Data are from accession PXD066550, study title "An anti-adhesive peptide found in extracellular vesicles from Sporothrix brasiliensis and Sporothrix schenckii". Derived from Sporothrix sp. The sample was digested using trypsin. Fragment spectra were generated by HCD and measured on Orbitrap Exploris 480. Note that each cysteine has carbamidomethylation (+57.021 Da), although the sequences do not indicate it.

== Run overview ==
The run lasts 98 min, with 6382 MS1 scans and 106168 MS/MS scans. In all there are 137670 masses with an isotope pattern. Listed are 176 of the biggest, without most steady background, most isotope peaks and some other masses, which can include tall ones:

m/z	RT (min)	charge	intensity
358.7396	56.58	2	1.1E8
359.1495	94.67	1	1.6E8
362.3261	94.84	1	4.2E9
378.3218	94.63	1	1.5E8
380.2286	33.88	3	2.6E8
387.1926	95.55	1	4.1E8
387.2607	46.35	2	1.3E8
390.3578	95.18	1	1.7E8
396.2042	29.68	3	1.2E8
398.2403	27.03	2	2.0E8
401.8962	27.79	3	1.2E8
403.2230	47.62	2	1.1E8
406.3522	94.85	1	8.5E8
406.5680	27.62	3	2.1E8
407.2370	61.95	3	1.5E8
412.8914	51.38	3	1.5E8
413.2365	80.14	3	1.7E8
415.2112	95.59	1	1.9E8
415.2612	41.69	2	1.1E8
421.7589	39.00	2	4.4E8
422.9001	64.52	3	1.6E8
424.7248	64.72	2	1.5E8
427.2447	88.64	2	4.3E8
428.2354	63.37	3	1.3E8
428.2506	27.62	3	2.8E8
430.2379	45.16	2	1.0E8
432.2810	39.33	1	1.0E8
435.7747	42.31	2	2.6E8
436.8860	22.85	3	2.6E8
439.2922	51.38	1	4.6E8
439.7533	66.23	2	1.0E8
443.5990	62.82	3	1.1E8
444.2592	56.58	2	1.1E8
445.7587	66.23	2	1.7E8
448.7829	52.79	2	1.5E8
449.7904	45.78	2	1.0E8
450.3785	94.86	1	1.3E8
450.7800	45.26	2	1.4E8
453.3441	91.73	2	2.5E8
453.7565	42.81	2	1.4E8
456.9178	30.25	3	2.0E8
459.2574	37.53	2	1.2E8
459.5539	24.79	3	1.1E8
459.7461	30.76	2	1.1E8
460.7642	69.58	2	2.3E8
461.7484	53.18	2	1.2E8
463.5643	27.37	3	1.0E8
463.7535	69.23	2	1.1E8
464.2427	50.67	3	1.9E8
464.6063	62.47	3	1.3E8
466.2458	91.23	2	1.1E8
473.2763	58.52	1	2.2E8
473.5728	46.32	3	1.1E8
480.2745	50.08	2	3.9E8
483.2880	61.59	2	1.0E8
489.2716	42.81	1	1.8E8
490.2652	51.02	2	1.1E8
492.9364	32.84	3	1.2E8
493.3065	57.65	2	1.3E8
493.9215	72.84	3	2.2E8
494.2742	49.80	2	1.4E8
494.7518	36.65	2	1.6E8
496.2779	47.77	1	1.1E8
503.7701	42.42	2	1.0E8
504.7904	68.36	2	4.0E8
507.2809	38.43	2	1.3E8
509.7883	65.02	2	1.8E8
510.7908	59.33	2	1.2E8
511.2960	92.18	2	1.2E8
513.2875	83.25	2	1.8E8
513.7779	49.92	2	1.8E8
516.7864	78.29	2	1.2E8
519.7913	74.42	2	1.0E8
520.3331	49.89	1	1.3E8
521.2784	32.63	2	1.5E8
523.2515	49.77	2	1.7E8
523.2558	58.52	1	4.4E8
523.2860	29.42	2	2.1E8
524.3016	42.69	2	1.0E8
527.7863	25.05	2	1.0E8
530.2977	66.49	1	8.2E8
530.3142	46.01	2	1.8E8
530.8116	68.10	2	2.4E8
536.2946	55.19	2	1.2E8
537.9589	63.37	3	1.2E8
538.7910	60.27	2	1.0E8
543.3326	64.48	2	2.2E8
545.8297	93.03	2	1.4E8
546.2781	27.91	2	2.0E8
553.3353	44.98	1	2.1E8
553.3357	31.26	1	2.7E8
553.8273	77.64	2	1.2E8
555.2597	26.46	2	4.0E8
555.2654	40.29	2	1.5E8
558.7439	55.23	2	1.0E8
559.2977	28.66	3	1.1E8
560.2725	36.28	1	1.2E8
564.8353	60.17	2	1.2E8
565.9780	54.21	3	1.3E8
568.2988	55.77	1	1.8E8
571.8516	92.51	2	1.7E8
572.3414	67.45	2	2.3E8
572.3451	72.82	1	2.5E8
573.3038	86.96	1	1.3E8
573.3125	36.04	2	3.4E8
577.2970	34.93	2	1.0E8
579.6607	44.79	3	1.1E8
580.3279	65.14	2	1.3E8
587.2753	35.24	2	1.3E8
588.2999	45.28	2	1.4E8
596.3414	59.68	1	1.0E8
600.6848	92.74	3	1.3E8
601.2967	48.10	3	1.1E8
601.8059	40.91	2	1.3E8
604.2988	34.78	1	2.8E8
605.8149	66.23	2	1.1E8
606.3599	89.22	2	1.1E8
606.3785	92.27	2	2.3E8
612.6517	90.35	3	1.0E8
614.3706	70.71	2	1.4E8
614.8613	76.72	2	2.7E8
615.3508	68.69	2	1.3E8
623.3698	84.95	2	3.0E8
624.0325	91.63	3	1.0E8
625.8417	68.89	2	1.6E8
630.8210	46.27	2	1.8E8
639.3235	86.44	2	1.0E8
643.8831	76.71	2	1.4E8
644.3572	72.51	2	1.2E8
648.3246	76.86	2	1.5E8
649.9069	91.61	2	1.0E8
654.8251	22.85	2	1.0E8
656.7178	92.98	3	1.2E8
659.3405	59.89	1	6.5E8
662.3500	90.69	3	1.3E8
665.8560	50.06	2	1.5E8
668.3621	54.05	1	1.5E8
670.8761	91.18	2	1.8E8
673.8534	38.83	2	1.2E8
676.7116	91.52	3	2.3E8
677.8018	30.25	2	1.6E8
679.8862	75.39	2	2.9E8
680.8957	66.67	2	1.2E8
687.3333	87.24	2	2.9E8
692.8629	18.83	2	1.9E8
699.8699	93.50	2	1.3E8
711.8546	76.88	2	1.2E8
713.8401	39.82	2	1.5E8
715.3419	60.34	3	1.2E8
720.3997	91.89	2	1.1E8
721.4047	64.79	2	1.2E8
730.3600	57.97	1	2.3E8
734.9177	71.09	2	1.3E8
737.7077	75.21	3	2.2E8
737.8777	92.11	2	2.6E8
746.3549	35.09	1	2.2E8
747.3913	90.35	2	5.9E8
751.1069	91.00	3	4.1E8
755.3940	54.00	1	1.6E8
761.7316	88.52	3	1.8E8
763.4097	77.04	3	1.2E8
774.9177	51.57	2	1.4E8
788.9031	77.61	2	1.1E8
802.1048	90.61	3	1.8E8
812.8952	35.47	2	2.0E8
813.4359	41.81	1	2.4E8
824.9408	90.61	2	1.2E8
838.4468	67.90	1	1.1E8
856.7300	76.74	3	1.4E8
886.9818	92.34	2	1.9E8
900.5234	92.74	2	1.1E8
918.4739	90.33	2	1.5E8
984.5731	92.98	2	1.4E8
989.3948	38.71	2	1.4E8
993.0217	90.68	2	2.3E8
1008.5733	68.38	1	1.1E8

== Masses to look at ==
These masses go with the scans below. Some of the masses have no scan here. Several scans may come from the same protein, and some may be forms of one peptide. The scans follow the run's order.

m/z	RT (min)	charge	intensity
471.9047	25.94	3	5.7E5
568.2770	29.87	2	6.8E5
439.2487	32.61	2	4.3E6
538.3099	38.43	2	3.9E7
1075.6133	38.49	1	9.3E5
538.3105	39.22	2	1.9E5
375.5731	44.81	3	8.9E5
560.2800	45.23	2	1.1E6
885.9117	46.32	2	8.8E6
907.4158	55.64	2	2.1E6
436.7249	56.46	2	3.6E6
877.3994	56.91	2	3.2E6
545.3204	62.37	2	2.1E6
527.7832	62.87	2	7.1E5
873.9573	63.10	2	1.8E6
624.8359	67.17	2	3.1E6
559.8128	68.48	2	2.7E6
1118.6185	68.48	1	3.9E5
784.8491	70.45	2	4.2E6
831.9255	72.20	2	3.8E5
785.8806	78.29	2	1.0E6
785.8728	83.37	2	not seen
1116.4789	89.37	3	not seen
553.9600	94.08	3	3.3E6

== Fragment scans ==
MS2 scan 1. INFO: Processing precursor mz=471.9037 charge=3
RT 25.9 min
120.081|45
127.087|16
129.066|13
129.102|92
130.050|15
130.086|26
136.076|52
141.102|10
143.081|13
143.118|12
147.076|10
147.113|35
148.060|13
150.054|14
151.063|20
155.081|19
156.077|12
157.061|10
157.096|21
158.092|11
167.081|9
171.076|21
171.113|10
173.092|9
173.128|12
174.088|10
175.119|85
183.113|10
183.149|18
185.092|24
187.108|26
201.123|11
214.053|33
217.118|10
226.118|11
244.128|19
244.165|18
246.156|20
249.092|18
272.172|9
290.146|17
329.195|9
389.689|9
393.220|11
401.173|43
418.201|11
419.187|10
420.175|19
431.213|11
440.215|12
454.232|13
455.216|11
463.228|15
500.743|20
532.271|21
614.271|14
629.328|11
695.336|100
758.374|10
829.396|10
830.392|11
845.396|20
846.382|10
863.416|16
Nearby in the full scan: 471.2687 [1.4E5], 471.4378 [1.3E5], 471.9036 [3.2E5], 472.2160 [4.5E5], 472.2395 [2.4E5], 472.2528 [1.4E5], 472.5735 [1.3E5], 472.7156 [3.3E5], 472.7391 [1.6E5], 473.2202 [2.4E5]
Candidates:
  NSIVHNQNNAFR (70%)
  SPPSISSANSNGAPK (10%)
From: Nucleolar Complex 2 protein (NOC2, A0ABP0ASY3, Sporothrix eucalyptigena), if the peptide is right
Marked peaks, taking the likeliest candidate: y1 = 175.119 | y3 = 393.220 | y7 = 863.416 | y8^2 = 500.743 | y1-NH3 = 158.092 | y7-NH3 = 846.382 | a2 = 174.088 | immonium F = 120.081

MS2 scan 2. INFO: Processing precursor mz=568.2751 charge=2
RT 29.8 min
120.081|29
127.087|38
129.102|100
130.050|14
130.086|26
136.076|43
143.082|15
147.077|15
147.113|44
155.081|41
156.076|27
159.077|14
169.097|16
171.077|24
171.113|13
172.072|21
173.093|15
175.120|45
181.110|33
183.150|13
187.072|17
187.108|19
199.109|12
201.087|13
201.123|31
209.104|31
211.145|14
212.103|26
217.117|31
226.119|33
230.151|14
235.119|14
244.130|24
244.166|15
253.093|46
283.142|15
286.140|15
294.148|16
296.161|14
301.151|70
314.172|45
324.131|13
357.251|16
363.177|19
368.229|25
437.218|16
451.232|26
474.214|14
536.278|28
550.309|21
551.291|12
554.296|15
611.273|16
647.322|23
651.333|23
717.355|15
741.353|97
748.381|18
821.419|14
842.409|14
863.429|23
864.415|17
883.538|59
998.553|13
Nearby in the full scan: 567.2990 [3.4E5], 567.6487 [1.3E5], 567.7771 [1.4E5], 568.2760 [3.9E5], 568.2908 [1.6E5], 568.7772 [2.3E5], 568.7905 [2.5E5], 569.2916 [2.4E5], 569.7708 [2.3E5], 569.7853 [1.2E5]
Candidates:
  HADLIYEM(+15.99)K (99%)
From: Oligopeptide transporter (SEUCBS140593_008298, A0ABP0CKF6, Sporothrix eucalyptigena)
Marked peaks: y1 = 147.113 | y2 = 294.148 | b2 = 209.104 | b3 = 324.131 | b4 = 437.218 | b5 = 550.309 | b7 = 842.409 | y1-H2O = 129.102 | y1-NH3 = 130.086 | y2-CH4SO = 230.151 | a2 = 181.110 | precursor-CH4SO^2 = 536.278 | immonium Y = 136.076

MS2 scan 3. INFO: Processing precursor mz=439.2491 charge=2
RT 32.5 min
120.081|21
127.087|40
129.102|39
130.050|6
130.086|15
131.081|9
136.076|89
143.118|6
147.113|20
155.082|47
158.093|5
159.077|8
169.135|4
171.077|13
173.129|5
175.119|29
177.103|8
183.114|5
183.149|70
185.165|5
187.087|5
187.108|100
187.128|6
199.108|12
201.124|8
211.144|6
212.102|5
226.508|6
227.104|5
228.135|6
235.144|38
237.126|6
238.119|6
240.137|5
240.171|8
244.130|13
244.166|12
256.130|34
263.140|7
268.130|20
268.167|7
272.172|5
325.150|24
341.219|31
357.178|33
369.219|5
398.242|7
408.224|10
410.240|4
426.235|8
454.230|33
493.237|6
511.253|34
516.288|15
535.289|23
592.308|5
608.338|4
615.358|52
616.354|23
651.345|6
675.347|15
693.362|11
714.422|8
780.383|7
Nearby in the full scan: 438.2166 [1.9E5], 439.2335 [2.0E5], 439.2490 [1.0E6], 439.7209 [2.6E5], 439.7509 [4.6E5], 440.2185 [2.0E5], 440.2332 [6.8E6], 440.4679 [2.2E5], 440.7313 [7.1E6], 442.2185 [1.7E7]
Candidates:
  YVVNNLR (55%)
From: DJ-1/PfpI domain-containing protein (SEUCBS140593_001370, A0ABP0AY33, Sporothrix eucalyptigena), if the peptide is right
Marked peaks: y1 = 175.119 | y4 = 516.288 | y5 = 615.358 | y6 = 714.422 | b2 = 263.140 | y1-NH3 = 158.093 | a2 = 235.144 | immonium Y = 136.076

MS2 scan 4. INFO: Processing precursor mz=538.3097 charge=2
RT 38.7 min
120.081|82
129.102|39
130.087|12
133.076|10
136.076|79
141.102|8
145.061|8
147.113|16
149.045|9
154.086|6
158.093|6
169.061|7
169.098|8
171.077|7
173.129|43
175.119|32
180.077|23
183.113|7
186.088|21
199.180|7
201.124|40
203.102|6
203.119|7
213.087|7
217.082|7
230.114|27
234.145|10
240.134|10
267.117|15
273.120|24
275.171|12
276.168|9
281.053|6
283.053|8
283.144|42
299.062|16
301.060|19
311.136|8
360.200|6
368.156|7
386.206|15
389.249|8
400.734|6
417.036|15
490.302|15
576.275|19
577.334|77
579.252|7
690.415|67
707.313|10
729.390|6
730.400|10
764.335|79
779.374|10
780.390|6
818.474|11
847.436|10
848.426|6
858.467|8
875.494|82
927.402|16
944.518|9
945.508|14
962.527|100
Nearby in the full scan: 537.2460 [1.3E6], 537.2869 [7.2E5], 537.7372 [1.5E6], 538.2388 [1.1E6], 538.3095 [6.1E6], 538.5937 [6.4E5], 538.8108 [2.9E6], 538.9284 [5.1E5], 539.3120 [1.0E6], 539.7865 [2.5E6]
Candidates:
  ISGQLSTITR (99%)
From: GOLD domain-containing protein (SEUCBS140593_003798, A0ABP0BHT6, Sporothrix eucalyptigena)
Marked peaks: y1 = 175.119 | y2 = 276.168 | y3 = 389.249 | y4 = 490.302 | y5 = 577.334 | y6 = 690.415 | y7 = 818.474 | y8 = 875.494 | y9 = 962.527 | b2 = 201.124 | b4 = 386.206 | y1-NH3 = 158.093 | y7-H2O^2 = 400.734 | y8-NH3 = 858.467 | y9-H2O = 944.518 | y9-NH3 = 945.508 | b2-H2O = 183.113 | b3-H2O = 240.134 | a2 = 173.129 | internal-SG = 145.061 | internal-GQ = 186.088 | internal-SGQ = 273.120

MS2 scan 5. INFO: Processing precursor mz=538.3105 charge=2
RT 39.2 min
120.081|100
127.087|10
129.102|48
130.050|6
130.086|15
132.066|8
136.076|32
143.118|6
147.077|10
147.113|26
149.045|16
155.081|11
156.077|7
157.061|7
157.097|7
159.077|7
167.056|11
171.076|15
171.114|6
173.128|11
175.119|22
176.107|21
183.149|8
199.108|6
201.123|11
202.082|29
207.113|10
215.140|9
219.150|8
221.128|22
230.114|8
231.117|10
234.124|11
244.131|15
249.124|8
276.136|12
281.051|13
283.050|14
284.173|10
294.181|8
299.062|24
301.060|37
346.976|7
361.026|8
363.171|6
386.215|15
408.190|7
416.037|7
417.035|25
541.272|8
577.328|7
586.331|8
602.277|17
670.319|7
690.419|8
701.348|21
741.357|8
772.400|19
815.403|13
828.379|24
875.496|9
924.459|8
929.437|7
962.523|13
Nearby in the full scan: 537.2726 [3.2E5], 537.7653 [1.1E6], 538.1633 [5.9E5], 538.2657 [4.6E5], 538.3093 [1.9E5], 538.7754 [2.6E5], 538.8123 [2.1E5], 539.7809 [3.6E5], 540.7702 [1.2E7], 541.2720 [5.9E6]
The same precursor as scan 4. The peaks in common include that scan's b2, y1, y5, y6, y8 and y9.
Candidates:
  ISGQLSTITR (90%)
From: GOLD domain-containing protein (SEUCBS140593_003798, A0ABP0BHT6, Sporothrix eucalyptigena)
Marked peaks: y1 = 175.119 | y5 = 577.328 | y6 = 690.419 | y8 = 875.496 | y9 = 962.523 | b2 = 201.123 | b6 = 586.331 | a2 = 173.128

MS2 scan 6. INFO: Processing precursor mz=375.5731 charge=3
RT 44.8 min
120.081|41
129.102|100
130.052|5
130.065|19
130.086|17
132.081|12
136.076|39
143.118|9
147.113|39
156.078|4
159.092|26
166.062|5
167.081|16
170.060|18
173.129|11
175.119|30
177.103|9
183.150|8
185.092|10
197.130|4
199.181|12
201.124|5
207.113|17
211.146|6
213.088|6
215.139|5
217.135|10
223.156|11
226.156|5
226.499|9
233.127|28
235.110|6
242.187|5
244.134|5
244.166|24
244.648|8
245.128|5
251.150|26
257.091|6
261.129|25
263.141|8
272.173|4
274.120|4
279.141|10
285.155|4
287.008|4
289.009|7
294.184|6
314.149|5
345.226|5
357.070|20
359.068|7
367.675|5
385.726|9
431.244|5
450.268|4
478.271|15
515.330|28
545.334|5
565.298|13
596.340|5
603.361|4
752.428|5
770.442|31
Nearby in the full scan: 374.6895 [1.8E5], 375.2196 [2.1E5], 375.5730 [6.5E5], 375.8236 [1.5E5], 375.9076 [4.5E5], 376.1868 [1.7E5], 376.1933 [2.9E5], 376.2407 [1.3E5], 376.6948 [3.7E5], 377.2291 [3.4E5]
Candidates:
  LLKPEGNLLK (90%)
From: Ribosome biogenesis protein NOP53 (SEUCBS140593_001098, A0ABP0AVQ7, Sporothrix eucalyptigena)
Marked peaks: y1 = 147.113 | y4^2 = 244.166 | y7 = 770.442 | y7^2 = 385.726 | b7 = 752.428 | y1-H2O = 129.102 | y1-NH3 = 130.086 | y2-H2O = 242.187 | a2 = 199.181

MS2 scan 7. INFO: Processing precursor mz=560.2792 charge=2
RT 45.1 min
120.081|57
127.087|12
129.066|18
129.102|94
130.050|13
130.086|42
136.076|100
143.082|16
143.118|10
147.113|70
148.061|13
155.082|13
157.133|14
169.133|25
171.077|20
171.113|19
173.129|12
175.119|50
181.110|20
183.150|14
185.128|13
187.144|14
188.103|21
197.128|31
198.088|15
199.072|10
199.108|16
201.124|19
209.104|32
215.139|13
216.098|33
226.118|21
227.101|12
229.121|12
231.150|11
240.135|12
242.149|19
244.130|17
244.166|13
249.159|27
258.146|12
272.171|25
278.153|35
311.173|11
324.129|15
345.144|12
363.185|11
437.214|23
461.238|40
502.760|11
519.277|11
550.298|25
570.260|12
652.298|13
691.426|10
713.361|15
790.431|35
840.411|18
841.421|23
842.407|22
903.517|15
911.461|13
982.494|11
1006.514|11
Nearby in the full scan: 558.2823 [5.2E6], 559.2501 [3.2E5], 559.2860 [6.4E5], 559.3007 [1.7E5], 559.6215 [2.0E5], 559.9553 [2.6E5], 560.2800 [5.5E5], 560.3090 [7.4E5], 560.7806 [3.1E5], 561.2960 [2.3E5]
Compared with scan 2, this peptide measures about 15.99 Da lighter. The peaks in common include scan 2's b2, b3, b4, b5, b7 and y1. Shifted by that mass: scan 2's y2 to 278.153.
Candidates:
  HADLIYEMK (99%)
From: Oligopeptide transporter (SEUCBS140593_008298, A0ABP0CKF6, Sporothrix eucalyptigena)
Marked peaks: y1 = 147.113 | y2 = 278.153 | y4 = 570.260 | y7 = 911.461 | y8 = 982.494 | b2 = 209.104 | b3 = 324.129 | b4 = 437.214 | b5 = 550.298 | b6 = 713.361 | b7 = 842.407 | y1-H2O = 129.102 | y1-NH3 = 130.086 | a2 = 181.110 | immonium Y = 136.076

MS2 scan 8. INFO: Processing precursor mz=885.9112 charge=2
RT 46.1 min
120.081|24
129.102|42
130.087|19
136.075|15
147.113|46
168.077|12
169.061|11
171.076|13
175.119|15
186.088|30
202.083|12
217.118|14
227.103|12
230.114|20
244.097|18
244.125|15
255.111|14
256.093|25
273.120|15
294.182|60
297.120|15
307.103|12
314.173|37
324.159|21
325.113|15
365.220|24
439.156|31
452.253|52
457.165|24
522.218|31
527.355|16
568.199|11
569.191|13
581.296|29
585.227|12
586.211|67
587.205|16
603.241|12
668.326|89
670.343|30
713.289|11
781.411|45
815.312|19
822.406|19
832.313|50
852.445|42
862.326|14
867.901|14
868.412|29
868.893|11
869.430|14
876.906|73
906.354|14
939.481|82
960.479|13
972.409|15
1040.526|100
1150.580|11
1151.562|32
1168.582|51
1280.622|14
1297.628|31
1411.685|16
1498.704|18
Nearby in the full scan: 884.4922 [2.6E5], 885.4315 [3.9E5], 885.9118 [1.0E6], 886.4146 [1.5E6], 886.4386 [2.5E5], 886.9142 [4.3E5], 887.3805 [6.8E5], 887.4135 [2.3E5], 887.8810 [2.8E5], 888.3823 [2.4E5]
Candidates:
  QGSSNEQTSALSESAFK (99%)
From: GOLD domain-containing protein (SEUCBS140593_003798, A0ABP0BHT6, Sporothrix eucalyptigena)
Marked peaks: y1 = 147.113 | y2 = 294.182 | y3 = 365.220 | y4 = 452.253 | y5 = 581.296 | y6 = 668.326 | y7 = 781.411 | y8 = 852.445 | y9 = 939.481 | y10 = 1040.526 | y11 = 1168.582 | y12 = 1297.628 | y13 = 1411.685 | y14 = 1498.704 | b2 = 186.088 | b3 = 273.120 | b6 = 603.241 | y1-H2O = 129.102 | y1-NH3 = 130.087 | y11-H2O = 1150.580 | y11-NH3 = 1151.562 | b2-H2O = 168.077 | b2-NH3 = 169.061 | b3-H2O = 255.111 | b3-NH3 = 256.093 | b5-NH3 = 457.165 | b6-H2O = 585.227 | b6-NH3 = 586.211 | b7-H2O = 713.289 | b8-NH3 = 815.312 | b10-H2O = 972.409 | precursor-H2O^2 = 876.906 | internal-SN = 202.083 | internal-QT = 230.114 | immonium F = 120.081

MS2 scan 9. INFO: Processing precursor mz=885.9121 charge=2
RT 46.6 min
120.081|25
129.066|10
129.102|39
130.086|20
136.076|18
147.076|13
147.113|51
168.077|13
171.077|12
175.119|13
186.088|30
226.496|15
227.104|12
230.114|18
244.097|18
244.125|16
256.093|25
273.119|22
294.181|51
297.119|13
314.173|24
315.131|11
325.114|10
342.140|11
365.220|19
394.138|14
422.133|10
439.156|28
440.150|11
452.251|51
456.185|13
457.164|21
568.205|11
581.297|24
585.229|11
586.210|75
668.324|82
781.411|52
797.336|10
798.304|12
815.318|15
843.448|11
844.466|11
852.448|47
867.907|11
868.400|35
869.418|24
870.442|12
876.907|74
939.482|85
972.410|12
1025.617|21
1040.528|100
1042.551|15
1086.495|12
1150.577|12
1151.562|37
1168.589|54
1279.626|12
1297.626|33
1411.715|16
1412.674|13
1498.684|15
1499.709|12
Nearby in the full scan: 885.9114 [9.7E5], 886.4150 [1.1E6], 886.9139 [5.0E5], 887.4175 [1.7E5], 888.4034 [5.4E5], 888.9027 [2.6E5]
Same precursor as scan 8. Shared peaks include scan 8's y5, y6, y7, y8, y9, y10, y11 and y12.
Candidates:
  QGSSNEQTSALSESAFK (99%)
From: GOLD domain-containing protein (SEUCBS140593_003798, A0ABP0BHT6, Sporothrix eucalyptigena)
Marked peaks: y1 = 147.113 | y2 = 294.181 | y3 = 365.220 | y4 = 452.251 | y5 = 581.297 | y6 = 668.324 | y7 = 781.411 | y8 = 852.448 | y9 = 939.482 | y10 = 1040.528 | y11 = 1168.589 | y12 = 1297.626 | b2 = 186.088 | b3 = 273.119 | y1-H2O = 129.102 | y1-NH3 = 130.086 | y11-H2O = 1150.577 | y11-NH3 = 1151.562 | y12-H2O = 1279.626 | b2-H2O = 168.077 | b3-NH3 = 256.093 | b4-H2O = 342.140 | b5-H2O = 456.185 | b5-NH3 = 457.164 | b6-H2O = 585.229 | b6-NH3 = 586.210 | b8-NH3 = 815.318 | b10-H2O = 972.410 | precursor-H2O^2 = 876.907 | internal-QT = 230.114 | immonium F = 120.081

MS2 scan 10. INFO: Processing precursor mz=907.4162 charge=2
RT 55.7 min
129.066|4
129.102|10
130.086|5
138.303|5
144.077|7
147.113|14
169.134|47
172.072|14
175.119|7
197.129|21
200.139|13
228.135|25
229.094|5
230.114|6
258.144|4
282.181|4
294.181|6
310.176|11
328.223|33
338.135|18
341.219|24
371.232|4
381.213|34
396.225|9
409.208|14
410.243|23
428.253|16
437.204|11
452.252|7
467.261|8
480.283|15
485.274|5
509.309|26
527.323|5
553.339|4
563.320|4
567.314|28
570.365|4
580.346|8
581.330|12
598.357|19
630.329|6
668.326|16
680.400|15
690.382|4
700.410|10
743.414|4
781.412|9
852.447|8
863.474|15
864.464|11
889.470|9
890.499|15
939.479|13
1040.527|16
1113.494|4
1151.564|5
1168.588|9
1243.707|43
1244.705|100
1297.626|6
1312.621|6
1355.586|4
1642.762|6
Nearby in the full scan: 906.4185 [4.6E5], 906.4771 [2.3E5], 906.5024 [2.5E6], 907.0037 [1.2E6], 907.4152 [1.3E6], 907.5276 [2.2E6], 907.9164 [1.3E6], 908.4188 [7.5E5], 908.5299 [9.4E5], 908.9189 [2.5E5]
Against scan 9, the neutral mass is about 43.01 Da heavier. Shared peaks include that scan's y4, y6, y7, y8, y9, y10, y11 and y12. Shifted by that mass: scan 9's b2 to 229.094.
Candidates:
  (+43.01)-QGSSNEQTSALSESAFK (90%)
From: GOLD domain-containing protein (SEUCBS140593_003798, A0ABP0BHT6, Sporothrix eucalyptigena)
Marked peaks: y1 = 147.113 | y2 = 294.181 | y4 = 452.252 | y6 = 668.326 | y7 = 781.412 | y8 = 852.447 | y9 = 939.479 | y10 = 1040.527 | y11 = 1168.588 | y12 = 1297.626 | y16 = 1642.762 | b1 = 172.072 | b2 = 229.094 | y1-H2O = 129.102 | y1-NH3 = 130.086 | y11-NH3 = 1151.564 | a1 = 144.077

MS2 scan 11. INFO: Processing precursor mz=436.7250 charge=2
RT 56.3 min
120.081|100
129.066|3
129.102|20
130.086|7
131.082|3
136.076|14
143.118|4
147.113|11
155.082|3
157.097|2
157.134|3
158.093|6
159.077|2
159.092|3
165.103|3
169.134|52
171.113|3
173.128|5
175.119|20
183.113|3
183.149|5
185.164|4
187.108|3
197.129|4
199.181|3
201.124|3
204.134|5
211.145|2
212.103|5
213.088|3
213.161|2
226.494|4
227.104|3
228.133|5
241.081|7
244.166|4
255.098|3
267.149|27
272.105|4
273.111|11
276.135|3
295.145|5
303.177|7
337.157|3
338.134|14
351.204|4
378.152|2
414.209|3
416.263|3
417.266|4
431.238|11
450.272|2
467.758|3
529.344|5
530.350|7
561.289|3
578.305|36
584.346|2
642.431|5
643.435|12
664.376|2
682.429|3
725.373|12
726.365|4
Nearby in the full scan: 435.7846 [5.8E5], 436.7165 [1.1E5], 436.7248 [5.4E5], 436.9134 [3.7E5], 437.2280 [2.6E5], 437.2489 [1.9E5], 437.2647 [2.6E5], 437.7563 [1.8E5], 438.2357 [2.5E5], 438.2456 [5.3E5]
Candidates:
  FFFQGAR (95%)
From: GOLD domain-containing protein (SEUCBS140593_003798, A0ABP0BHT6, Sporothrix eucalyptigena)
Marked peaks: y1 = 175.119 | y3 = 303.177 | y4 = 431.238 | y5 = 578.305 | y6 = 725.373 | b2 = 295.145 | y1-NH3 = 158.093 | a2 = 267.149 | internal-GA = 129.066 | internal-FQ = 276.135 | immonium F = 120.081

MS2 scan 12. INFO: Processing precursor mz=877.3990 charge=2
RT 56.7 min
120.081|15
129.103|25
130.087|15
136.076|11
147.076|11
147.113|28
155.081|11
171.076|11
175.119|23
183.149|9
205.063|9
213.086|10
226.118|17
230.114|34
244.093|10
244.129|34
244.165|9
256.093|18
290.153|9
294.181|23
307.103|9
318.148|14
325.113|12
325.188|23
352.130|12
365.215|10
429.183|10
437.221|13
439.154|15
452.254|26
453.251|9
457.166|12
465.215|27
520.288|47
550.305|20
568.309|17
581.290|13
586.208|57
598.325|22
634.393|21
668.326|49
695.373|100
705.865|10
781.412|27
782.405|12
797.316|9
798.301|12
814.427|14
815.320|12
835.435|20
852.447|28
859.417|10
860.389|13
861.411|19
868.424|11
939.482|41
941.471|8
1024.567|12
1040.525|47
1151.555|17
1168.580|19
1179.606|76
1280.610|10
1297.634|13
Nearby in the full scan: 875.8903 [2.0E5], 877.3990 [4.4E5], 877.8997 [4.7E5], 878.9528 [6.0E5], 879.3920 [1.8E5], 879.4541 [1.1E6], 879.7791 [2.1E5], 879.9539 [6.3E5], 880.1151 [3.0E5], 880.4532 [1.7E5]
Relative to scan 8, the neutral mass is about 17.02 Da lighter. The peaks in common include scan 8's y5, y6, y7, y8, y9, y10, y11 and y12. Moved by the same mass: scan 8's b3 to 256.093, b6 to 586.208.
Candidates:
  (-17.03)-QGSSNEQTSALSESAFK (99%)
From: GOLD domain-containing protein (SEUCBS140593_003798, A0ABP0BHT6, Sporothrix eucalyptigena)
Marked peaks: y1 = 147.113 | y2 = 294.181 | y3 = 365.215 | y4 = 452.254 | y5 = 581.290 | y6 = 668.326 | y7 = 781.412 | y8 = 852.447 | y9 = 939.482 | y10 = 1040.525 | y11 = 1168.580 | y12 = 1297.634 | b3 = 256.093 | b5 = 457.166 | b6 = 586.208 | b8 = 815.320 | y1-H2O = 129.103 | y1-NH3 = 130.087 | y8-NH3 = 835.435 | y11-NH3 = 1151.555 | y12-NH3 = 1280.610 | b4-H2O = 325.113 | b5-H2O = 439.154 | b8-H2O = 797.316 | b8-NH3 = 798.301 | internal-QT = 230.114 | internal-NE = 244.093 | immonium F = 120.081

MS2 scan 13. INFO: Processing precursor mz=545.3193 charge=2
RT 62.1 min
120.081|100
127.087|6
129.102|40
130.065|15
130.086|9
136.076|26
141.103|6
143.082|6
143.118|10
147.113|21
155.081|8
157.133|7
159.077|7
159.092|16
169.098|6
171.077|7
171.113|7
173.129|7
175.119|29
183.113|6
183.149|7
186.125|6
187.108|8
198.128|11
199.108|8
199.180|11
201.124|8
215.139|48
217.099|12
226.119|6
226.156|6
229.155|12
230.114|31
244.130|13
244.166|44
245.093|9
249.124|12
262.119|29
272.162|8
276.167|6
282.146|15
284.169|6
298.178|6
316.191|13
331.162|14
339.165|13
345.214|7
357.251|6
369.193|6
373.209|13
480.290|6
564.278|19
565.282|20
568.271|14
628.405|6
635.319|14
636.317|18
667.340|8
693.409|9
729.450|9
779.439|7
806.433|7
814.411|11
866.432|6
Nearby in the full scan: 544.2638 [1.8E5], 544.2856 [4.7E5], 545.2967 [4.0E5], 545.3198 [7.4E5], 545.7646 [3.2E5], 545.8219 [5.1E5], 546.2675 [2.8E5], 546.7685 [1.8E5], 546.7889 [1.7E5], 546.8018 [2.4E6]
Candidates:
  FNVTTAVIPK (95%)
From: CDP-diacylglycerol--serine O-phosphatidyltransferase (CHO1, A0ABP0CIX9, Sporothrix eucalyptigena)
Marked peaks: y1 = 147.113 | y2 = 244.166 | y3 = 357.251 | y6 = 628.405 | y7 = 729.450 | b2 = 262.119 | y1-H2O = 129.102 | y1-NH3 = 130.086 | y2-H2O = 226.156 | b2-NH3 = 245.093 | internal-TAV = 272.162 | internal-VTTA = 373.209 | immonium F = 120.081

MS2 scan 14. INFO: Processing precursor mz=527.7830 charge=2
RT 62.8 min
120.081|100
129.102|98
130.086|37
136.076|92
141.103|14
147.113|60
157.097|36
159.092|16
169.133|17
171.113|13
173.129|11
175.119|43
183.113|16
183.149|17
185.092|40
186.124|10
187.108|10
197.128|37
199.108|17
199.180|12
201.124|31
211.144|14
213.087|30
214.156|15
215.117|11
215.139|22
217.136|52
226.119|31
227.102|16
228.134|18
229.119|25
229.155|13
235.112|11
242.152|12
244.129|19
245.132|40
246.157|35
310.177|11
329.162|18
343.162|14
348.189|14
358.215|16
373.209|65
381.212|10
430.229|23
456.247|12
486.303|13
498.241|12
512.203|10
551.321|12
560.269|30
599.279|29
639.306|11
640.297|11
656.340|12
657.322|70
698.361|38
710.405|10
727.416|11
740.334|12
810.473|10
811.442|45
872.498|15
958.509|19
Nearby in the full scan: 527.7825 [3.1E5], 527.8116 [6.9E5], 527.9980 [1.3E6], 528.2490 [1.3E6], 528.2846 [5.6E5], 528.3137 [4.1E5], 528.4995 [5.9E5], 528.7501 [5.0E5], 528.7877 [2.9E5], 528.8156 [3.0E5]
Candidates:
  QLDFAVAYK (98%)
From: Nucleolar Complex 2 protein (NOC2, A0ABP0ASY3, Sporothrix eucalyptigena)
Marked peaks: y1 = 147.113 | y2 = 310.177 | y3 = 381.212 | y5 = 551.321 | b2 = 242.152 | y1-H2O = 129.102 | y1-NH3 = 130.086 | b6-H2O = 656.340 | b6-NH3 = 657.322 | a2 = 214.156 | immonium F = 120.081 | immonium Y = 136.076

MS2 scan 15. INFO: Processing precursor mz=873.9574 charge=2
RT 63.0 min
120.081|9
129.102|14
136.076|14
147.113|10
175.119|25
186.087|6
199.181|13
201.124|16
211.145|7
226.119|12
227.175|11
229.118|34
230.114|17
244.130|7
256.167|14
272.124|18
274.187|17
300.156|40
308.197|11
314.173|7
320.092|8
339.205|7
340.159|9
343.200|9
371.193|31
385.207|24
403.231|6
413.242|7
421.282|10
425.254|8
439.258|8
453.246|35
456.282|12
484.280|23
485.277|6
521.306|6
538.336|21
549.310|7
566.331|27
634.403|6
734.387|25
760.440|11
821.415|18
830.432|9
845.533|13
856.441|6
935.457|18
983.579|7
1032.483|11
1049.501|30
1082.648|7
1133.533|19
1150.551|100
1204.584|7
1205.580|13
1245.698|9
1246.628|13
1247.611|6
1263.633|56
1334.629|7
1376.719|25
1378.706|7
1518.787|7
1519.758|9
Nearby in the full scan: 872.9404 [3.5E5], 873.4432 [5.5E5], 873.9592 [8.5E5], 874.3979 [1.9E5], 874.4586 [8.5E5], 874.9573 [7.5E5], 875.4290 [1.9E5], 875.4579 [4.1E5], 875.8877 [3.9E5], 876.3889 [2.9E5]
Candidates:
  VEAALITNNSPYAEVR (99%)
From: Oligopeptide transporter (SEUCBS140593_008298, A0ABP0CKF6, Sporothrix eucalyptigena)
Marked peaks: y1 = 175.119 | y2 = 274.187 | y3 = 403.231 | y6 = 734.387 | y7 = 821.415 | y8 = 935.457 | y9 = 1049.501 | y10 = 1150.551 | y11 = 1263.633 | y12 = 1376.719 | y14 = 1518.787 | b2 = 229.118 | b3 = 300.156 | b4 = 371.193 | b5 = 484.280 | y9-NH3 = 1032.483 | y10-NH3 = 1133.533 | a2 = 201.124 | a4 = 343.200 | a5 = 456.282 | internal-LI-CO = 199.181 | internal-LI = 227.175 | internal-AAL = 256.167 | internal-EAA = 272.124 | internal-EAAL = 385.207 | immonium Y = 136.076

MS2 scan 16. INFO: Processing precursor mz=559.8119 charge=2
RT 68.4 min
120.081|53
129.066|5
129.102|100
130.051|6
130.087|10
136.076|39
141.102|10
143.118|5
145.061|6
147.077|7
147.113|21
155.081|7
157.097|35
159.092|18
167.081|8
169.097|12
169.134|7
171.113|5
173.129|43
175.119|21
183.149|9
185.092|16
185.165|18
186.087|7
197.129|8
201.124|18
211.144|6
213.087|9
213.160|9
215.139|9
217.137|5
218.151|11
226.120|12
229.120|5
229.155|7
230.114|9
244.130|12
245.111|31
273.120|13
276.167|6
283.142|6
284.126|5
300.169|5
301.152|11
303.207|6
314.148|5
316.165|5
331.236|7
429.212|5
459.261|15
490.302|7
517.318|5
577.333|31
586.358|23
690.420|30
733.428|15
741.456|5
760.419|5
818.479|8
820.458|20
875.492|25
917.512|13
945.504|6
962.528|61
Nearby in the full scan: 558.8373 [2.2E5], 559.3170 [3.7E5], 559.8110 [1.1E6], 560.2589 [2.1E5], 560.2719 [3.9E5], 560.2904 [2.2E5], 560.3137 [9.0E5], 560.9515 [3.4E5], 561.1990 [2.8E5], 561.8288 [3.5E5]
Against scan 5, the neutral mass is about 43.00 Da heavier. Shared peaks include scan 5's y1, y5, y6, y8 and y9. Shifted by that mass: that scan's b2 to 244.130.
Candidates:
  (+43.01)-ISGQLSTITR (85%)
From: GOLD domain-containing protein (SEUCBS140593_003798, A0ABP0BHT6, Sporothrix eucalyptigena)
Marked peaks: y1 = 175.119 | y2 = 276.167 | y4 = 490.302 | y5 = 577.333 | y6 = 690.420 | y7 = 818.479 | y8 = 875.492 | y9 = 962.528 | b1 = 157.097 | b2 = 244.130 | b3 = 301.152 | b4 = 429.212 | y9-NH3 = 945.504 | b2-H2O = 226.120 | b3-H2O = 283.142 | a1 = 129.102 | internal-SGQ = 273.120

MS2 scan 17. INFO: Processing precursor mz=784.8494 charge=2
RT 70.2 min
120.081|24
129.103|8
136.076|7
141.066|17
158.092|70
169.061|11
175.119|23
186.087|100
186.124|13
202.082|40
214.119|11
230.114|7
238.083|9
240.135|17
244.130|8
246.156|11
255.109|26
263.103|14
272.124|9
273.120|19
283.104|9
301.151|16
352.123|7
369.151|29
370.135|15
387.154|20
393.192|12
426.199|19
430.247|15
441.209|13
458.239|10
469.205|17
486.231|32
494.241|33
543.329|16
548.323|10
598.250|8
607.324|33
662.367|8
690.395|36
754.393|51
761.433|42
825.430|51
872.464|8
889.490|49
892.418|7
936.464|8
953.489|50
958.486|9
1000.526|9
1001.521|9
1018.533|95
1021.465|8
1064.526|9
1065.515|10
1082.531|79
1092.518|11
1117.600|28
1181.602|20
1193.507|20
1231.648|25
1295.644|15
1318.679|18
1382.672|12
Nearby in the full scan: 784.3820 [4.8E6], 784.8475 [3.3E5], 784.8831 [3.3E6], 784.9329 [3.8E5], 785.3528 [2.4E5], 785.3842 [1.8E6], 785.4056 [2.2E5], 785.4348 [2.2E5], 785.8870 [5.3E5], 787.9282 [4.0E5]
Candidates:
  FDLGDEDDNPYIR (90%)
From: DJ-1/PfpI domain-containing protein (SEUCBS140593_001370, A0ABP0AY33, Sporothrix eucalyptigena)
Marked peaks: y1 = 175.119 | y4 = 548.323 | y5 = 662.367 | y7 = 892.418 | y8 = 1021.465 | y10 = 1193.507 | b2 = 263.103 | y1-NH3 = 158.092 | immonium F = 120.081 | immonium Y = 136.076

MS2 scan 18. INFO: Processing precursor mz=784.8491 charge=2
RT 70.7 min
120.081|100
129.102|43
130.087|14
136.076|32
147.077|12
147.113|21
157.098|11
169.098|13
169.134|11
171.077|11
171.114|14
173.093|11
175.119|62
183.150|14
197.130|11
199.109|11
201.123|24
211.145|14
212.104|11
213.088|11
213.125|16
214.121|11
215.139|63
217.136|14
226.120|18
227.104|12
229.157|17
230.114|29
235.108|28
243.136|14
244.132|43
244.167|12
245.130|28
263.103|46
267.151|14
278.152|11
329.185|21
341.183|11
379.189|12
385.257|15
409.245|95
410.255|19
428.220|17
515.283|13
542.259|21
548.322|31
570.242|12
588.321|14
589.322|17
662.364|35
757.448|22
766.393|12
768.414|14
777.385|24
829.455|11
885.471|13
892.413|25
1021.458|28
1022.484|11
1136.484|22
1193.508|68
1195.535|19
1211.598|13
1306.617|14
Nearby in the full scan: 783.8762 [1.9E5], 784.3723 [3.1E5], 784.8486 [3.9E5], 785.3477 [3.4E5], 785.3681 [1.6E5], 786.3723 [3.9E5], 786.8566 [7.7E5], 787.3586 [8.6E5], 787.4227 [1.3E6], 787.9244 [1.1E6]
Same precursor as scan 17. Recurring here: that scan's b2, y1, y4, y5, y7, y8 and y10.
Candidates:
  FDLGDEDDNPYIR (99%)
From: DJ-1/PfpI domain-containing protein (SEUCBS140593_001370, A0ABP0AY33, Sporothrix eucalyptigena)
Marked peaks: y1 = 175.119 | y4 = 548.322 | y5 = 662.364 | y6 = 777.385 | y7 = 892.413 | y8 = 1021.458 | y9 = 1136.484 | y10 = 1193.508 | b2 = 263.103 | a2 = 235.108 | immonium F = 120.081 | immonium Y = 136.076

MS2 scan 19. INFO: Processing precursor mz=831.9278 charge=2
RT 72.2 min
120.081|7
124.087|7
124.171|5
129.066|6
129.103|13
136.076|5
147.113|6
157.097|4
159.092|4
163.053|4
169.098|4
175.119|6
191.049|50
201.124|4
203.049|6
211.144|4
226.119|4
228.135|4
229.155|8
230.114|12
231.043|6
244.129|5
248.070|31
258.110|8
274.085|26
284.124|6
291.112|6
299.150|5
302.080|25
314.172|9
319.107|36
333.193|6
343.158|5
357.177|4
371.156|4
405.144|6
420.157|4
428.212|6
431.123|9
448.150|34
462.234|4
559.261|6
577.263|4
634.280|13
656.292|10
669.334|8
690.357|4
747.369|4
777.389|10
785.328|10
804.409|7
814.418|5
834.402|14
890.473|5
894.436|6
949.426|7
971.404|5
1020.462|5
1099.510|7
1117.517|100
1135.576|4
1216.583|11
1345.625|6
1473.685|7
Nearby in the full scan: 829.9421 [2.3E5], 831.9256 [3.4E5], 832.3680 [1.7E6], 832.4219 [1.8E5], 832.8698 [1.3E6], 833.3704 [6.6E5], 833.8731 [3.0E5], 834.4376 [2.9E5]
Candidates: none found

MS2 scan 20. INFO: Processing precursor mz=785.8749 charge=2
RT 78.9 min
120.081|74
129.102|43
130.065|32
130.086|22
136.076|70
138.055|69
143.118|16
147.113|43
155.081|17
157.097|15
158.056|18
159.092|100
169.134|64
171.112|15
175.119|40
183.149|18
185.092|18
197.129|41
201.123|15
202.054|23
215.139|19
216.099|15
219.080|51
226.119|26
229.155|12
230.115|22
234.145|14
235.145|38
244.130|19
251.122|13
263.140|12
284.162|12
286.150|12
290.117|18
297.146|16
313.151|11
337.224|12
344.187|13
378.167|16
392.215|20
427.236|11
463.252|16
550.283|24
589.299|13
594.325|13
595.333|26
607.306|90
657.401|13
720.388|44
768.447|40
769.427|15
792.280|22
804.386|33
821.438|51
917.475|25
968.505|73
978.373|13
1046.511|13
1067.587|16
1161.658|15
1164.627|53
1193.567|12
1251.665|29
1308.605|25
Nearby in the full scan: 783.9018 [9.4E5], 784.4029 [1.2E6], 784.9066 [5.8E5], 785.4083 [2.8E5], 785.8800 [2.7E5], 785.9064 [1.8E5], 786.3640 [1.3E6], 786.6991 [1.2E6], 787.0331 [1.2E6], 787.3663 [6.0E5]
Candidates:
  YVDFEISVENEAR (99%)
From: GOLD domain-containing protein (SEUCBS140593_003798, A0ABP0BHT6, Sporothrix eucalyptigena)
Marked peaks: y1 = 175.119 | y7 = 804.386 | y8 = 917.475 | y9 = 1046.511 | y11 = 1308.605 | b2 = 263.140 | b3 = 378.167 | a2 = 235.145 | immonium F = 120.081 | immonium Y = 136.076

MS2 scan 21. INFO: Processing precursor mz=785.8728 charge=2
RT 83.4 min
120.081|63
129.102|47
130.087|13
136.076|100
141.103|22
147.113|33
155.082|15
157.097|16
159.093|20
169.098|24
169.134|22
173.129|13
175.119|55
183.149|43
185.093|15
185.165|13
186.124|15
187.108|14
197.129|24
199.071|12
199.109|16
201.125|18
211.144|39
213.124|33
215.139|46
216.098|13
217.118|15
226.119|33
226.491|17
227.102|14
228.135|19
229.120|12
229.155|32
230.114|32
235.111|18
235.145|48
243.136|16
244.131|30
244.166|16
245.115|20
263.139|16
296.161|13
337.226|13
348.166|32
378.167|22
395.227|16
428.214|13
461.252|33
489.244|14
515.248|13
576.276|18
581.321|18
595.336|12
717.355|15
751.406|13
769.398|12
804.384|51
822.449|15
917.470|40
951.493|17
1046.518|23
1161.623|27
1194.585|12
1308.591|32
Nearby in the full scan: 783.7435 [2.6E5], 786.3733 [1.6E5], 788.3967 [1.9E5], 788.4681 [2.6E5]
The same precursor as scan 20, but 4 min later. The peaks in common include that scan's b2, b3, y1, y7, y8, y9 and y11.
Candidates:
  YVDFEISVENEAR (99%)
From: GOLD domain-containing protein (SEUCBS140593_003798, A0ABP0BHT6, Sporothrix eucalyptigena)
Marked peaks: y1 = 175.119 | y4 = 489.244 | y6 = 717.355 | y7 = 804.384 | y8 = 917.470 | y9 = 1046.518 | y11 = 1308.591 | b2 = 263.139 | b3 = 378.167 | y9-NH3^2 = 515.248 | a2 = 235.145 | immonium F = 120.081 | immonium Y = 136.076

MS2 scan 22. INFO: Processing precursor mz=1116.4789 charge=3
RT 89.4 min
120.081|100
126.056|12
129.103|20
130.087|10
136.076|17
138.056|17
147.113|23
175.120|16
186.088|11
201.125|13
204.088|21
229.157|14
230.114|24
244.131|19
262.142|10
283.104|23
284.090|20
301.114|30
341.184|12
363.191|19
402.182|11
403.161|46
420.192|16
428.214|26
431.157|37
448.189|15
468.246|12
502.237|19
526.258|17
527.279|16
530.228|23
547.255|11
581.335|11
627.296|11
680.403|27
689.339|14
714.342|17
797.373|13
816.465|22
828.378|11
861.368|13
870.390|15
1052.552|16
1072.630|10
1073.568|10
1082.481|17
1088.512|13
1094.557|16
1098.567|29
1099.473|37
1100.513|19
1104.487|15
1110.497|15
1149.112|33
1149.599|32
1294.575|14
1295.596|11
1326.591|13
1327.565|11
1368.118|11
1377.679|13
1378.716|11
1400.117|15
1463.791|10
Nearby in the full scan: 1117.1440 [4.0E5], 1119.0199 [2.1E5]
Candidates:
  QGDFVFTANEIGEHQFCFNNEM(+15.99)STYTDK selected as M+2 (85%)
From: GOLD domain-containing protein (SEUCBS140593_003798, A0ABP0BHT6, Sporothrix eucalyptigena)
Marked peaks: y1 = 147.113 | y2 = 262.142 | y3 = 363.191 | y4 = 526.258 | y5 = 627.296 | y6 = 714.342 | y7 = 861.368 | y23^2 = 1400.117 | b2 = 186.088 | b3 = 301.114 | b4 = 448.189 | b5 = 547.255 | y1-H2O = 129.103 | y1-NH3 = 130.087 | y2-H2O = 244.131 | y7-CH4SO = 797.373 | b3-H2O = 283.104 | b3-NH3 = 284.090 | b4-NH3 = 431.157 | b5-NH3 = 530.228 | b15-H2O^2 = 828.378 | a4 = 420.192 | immonium F = 120.081 | immonium Y = 136.076

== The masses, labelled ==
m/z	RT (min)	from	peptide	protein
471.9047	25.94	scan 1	NSIVHNQNNAFR (uncertain)	NOC2, if the peptide is right
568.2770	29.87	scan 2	HADLIYEM(+15.99)K	Oligopeptide transporter (A0ABP0CKF6)
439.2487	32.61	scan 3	YVVNNLR (uncertain)	DJ-1/PfpI domain-containing protein (A0ABP0AY33), if the peptide is right
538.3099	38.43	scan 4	ISGQLSTITR	GOLD domain-containing protein (A0ABP0BHT6)
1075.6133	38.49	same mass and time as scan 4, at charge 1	ISGQLSTITR	GOLD domain-containing protein (A0ABP0BHT6)
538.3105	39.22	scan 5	ISGQLSTITR	GOLD domain-containing protein (A0ABP0BHT6)
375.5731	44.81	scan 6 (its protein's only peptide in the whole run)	LLKPEGNLLK	Ribosome biogenesis protein NOP53 (A0ABP0AVQ7) (rests on one peptide)
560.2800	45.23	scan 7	HADLIYEMK	Oligopeptide transporter (A0ABP0CKF6)
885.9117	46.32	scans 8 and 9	QGSSNEQTSALSESAFK	GOLD domain-containing protein (A0ABP0BHT6)
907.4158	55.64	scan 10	(+43.01)-QGSSNEQTSALSESAFK	GOLD domain-containing protein (A0ABP0BHT6)
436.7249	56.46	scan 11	FFFQGAR	GOLD domain-containing protein (A0ABP0BHT6)
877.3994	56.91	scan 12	(-17.03)-QGSSNEQTSALSESAFK	GOLD domain-containing protein (A0ABP0BHT6)
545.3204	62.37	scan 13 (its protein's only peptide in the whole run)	FNVTTAVIPK	CHO1 (rests on one peptide)
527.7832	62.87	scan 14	QLDFAVAYK	NOC2
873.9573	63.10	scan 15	VEAALITNNSPYAEVR	Oligopeptide transporter (A0ABP0CKF6)
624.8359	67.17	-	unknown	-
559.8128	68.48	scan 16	(+43.01)-ISGQLSTITR	GOLD domain-containing protein (A0ABP0BHT6)
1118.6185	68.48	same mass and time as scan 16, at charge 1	(+43.01)-ISGQLSTITR	GOLD domain-containing protein (A0ABP0BHT6)
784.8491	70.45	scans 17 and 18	FDLGDEDDNPYIR	DJ-1/PfpI domain-containing protein (A0ABP0AY33)
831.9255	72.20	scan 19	unknown	-
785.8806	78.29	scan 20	YVDFEISVENEAR	GOLD domain-containing protein (A0ABP0BHT6)
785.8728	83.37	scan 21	YVDFEISVENEAR	GOLD domain-containing protein (A0ABP0BHT6)
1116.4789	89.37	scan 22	QGDFVFTANEIGEHQFCFNNEM(+15.99)STYTDK selected as M+2	GOLD domain-containing protein (A0ABP0BHT6)
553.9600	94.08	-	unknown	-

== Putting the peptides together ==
- Scans 2, 7 and 15: 2 peptides of Oligopeptide transporter (SEUCBS140593_008298, A0ABP0CKF6, Sporothrix eucalyptigena). These scans cover residues 109-133 of its 924 residues.
- Scans 4, 5, 8, 9, 10, 11, 12, 16, 20, 21 and 22: 5 peptides of GOLD domain-containing protein (SEUCBS140593_003798, A0ABP0BHT6, Sporothrix eucalyptigena). These scans cover residues 75-115, 122-148 and 195-201 of its 205 residues.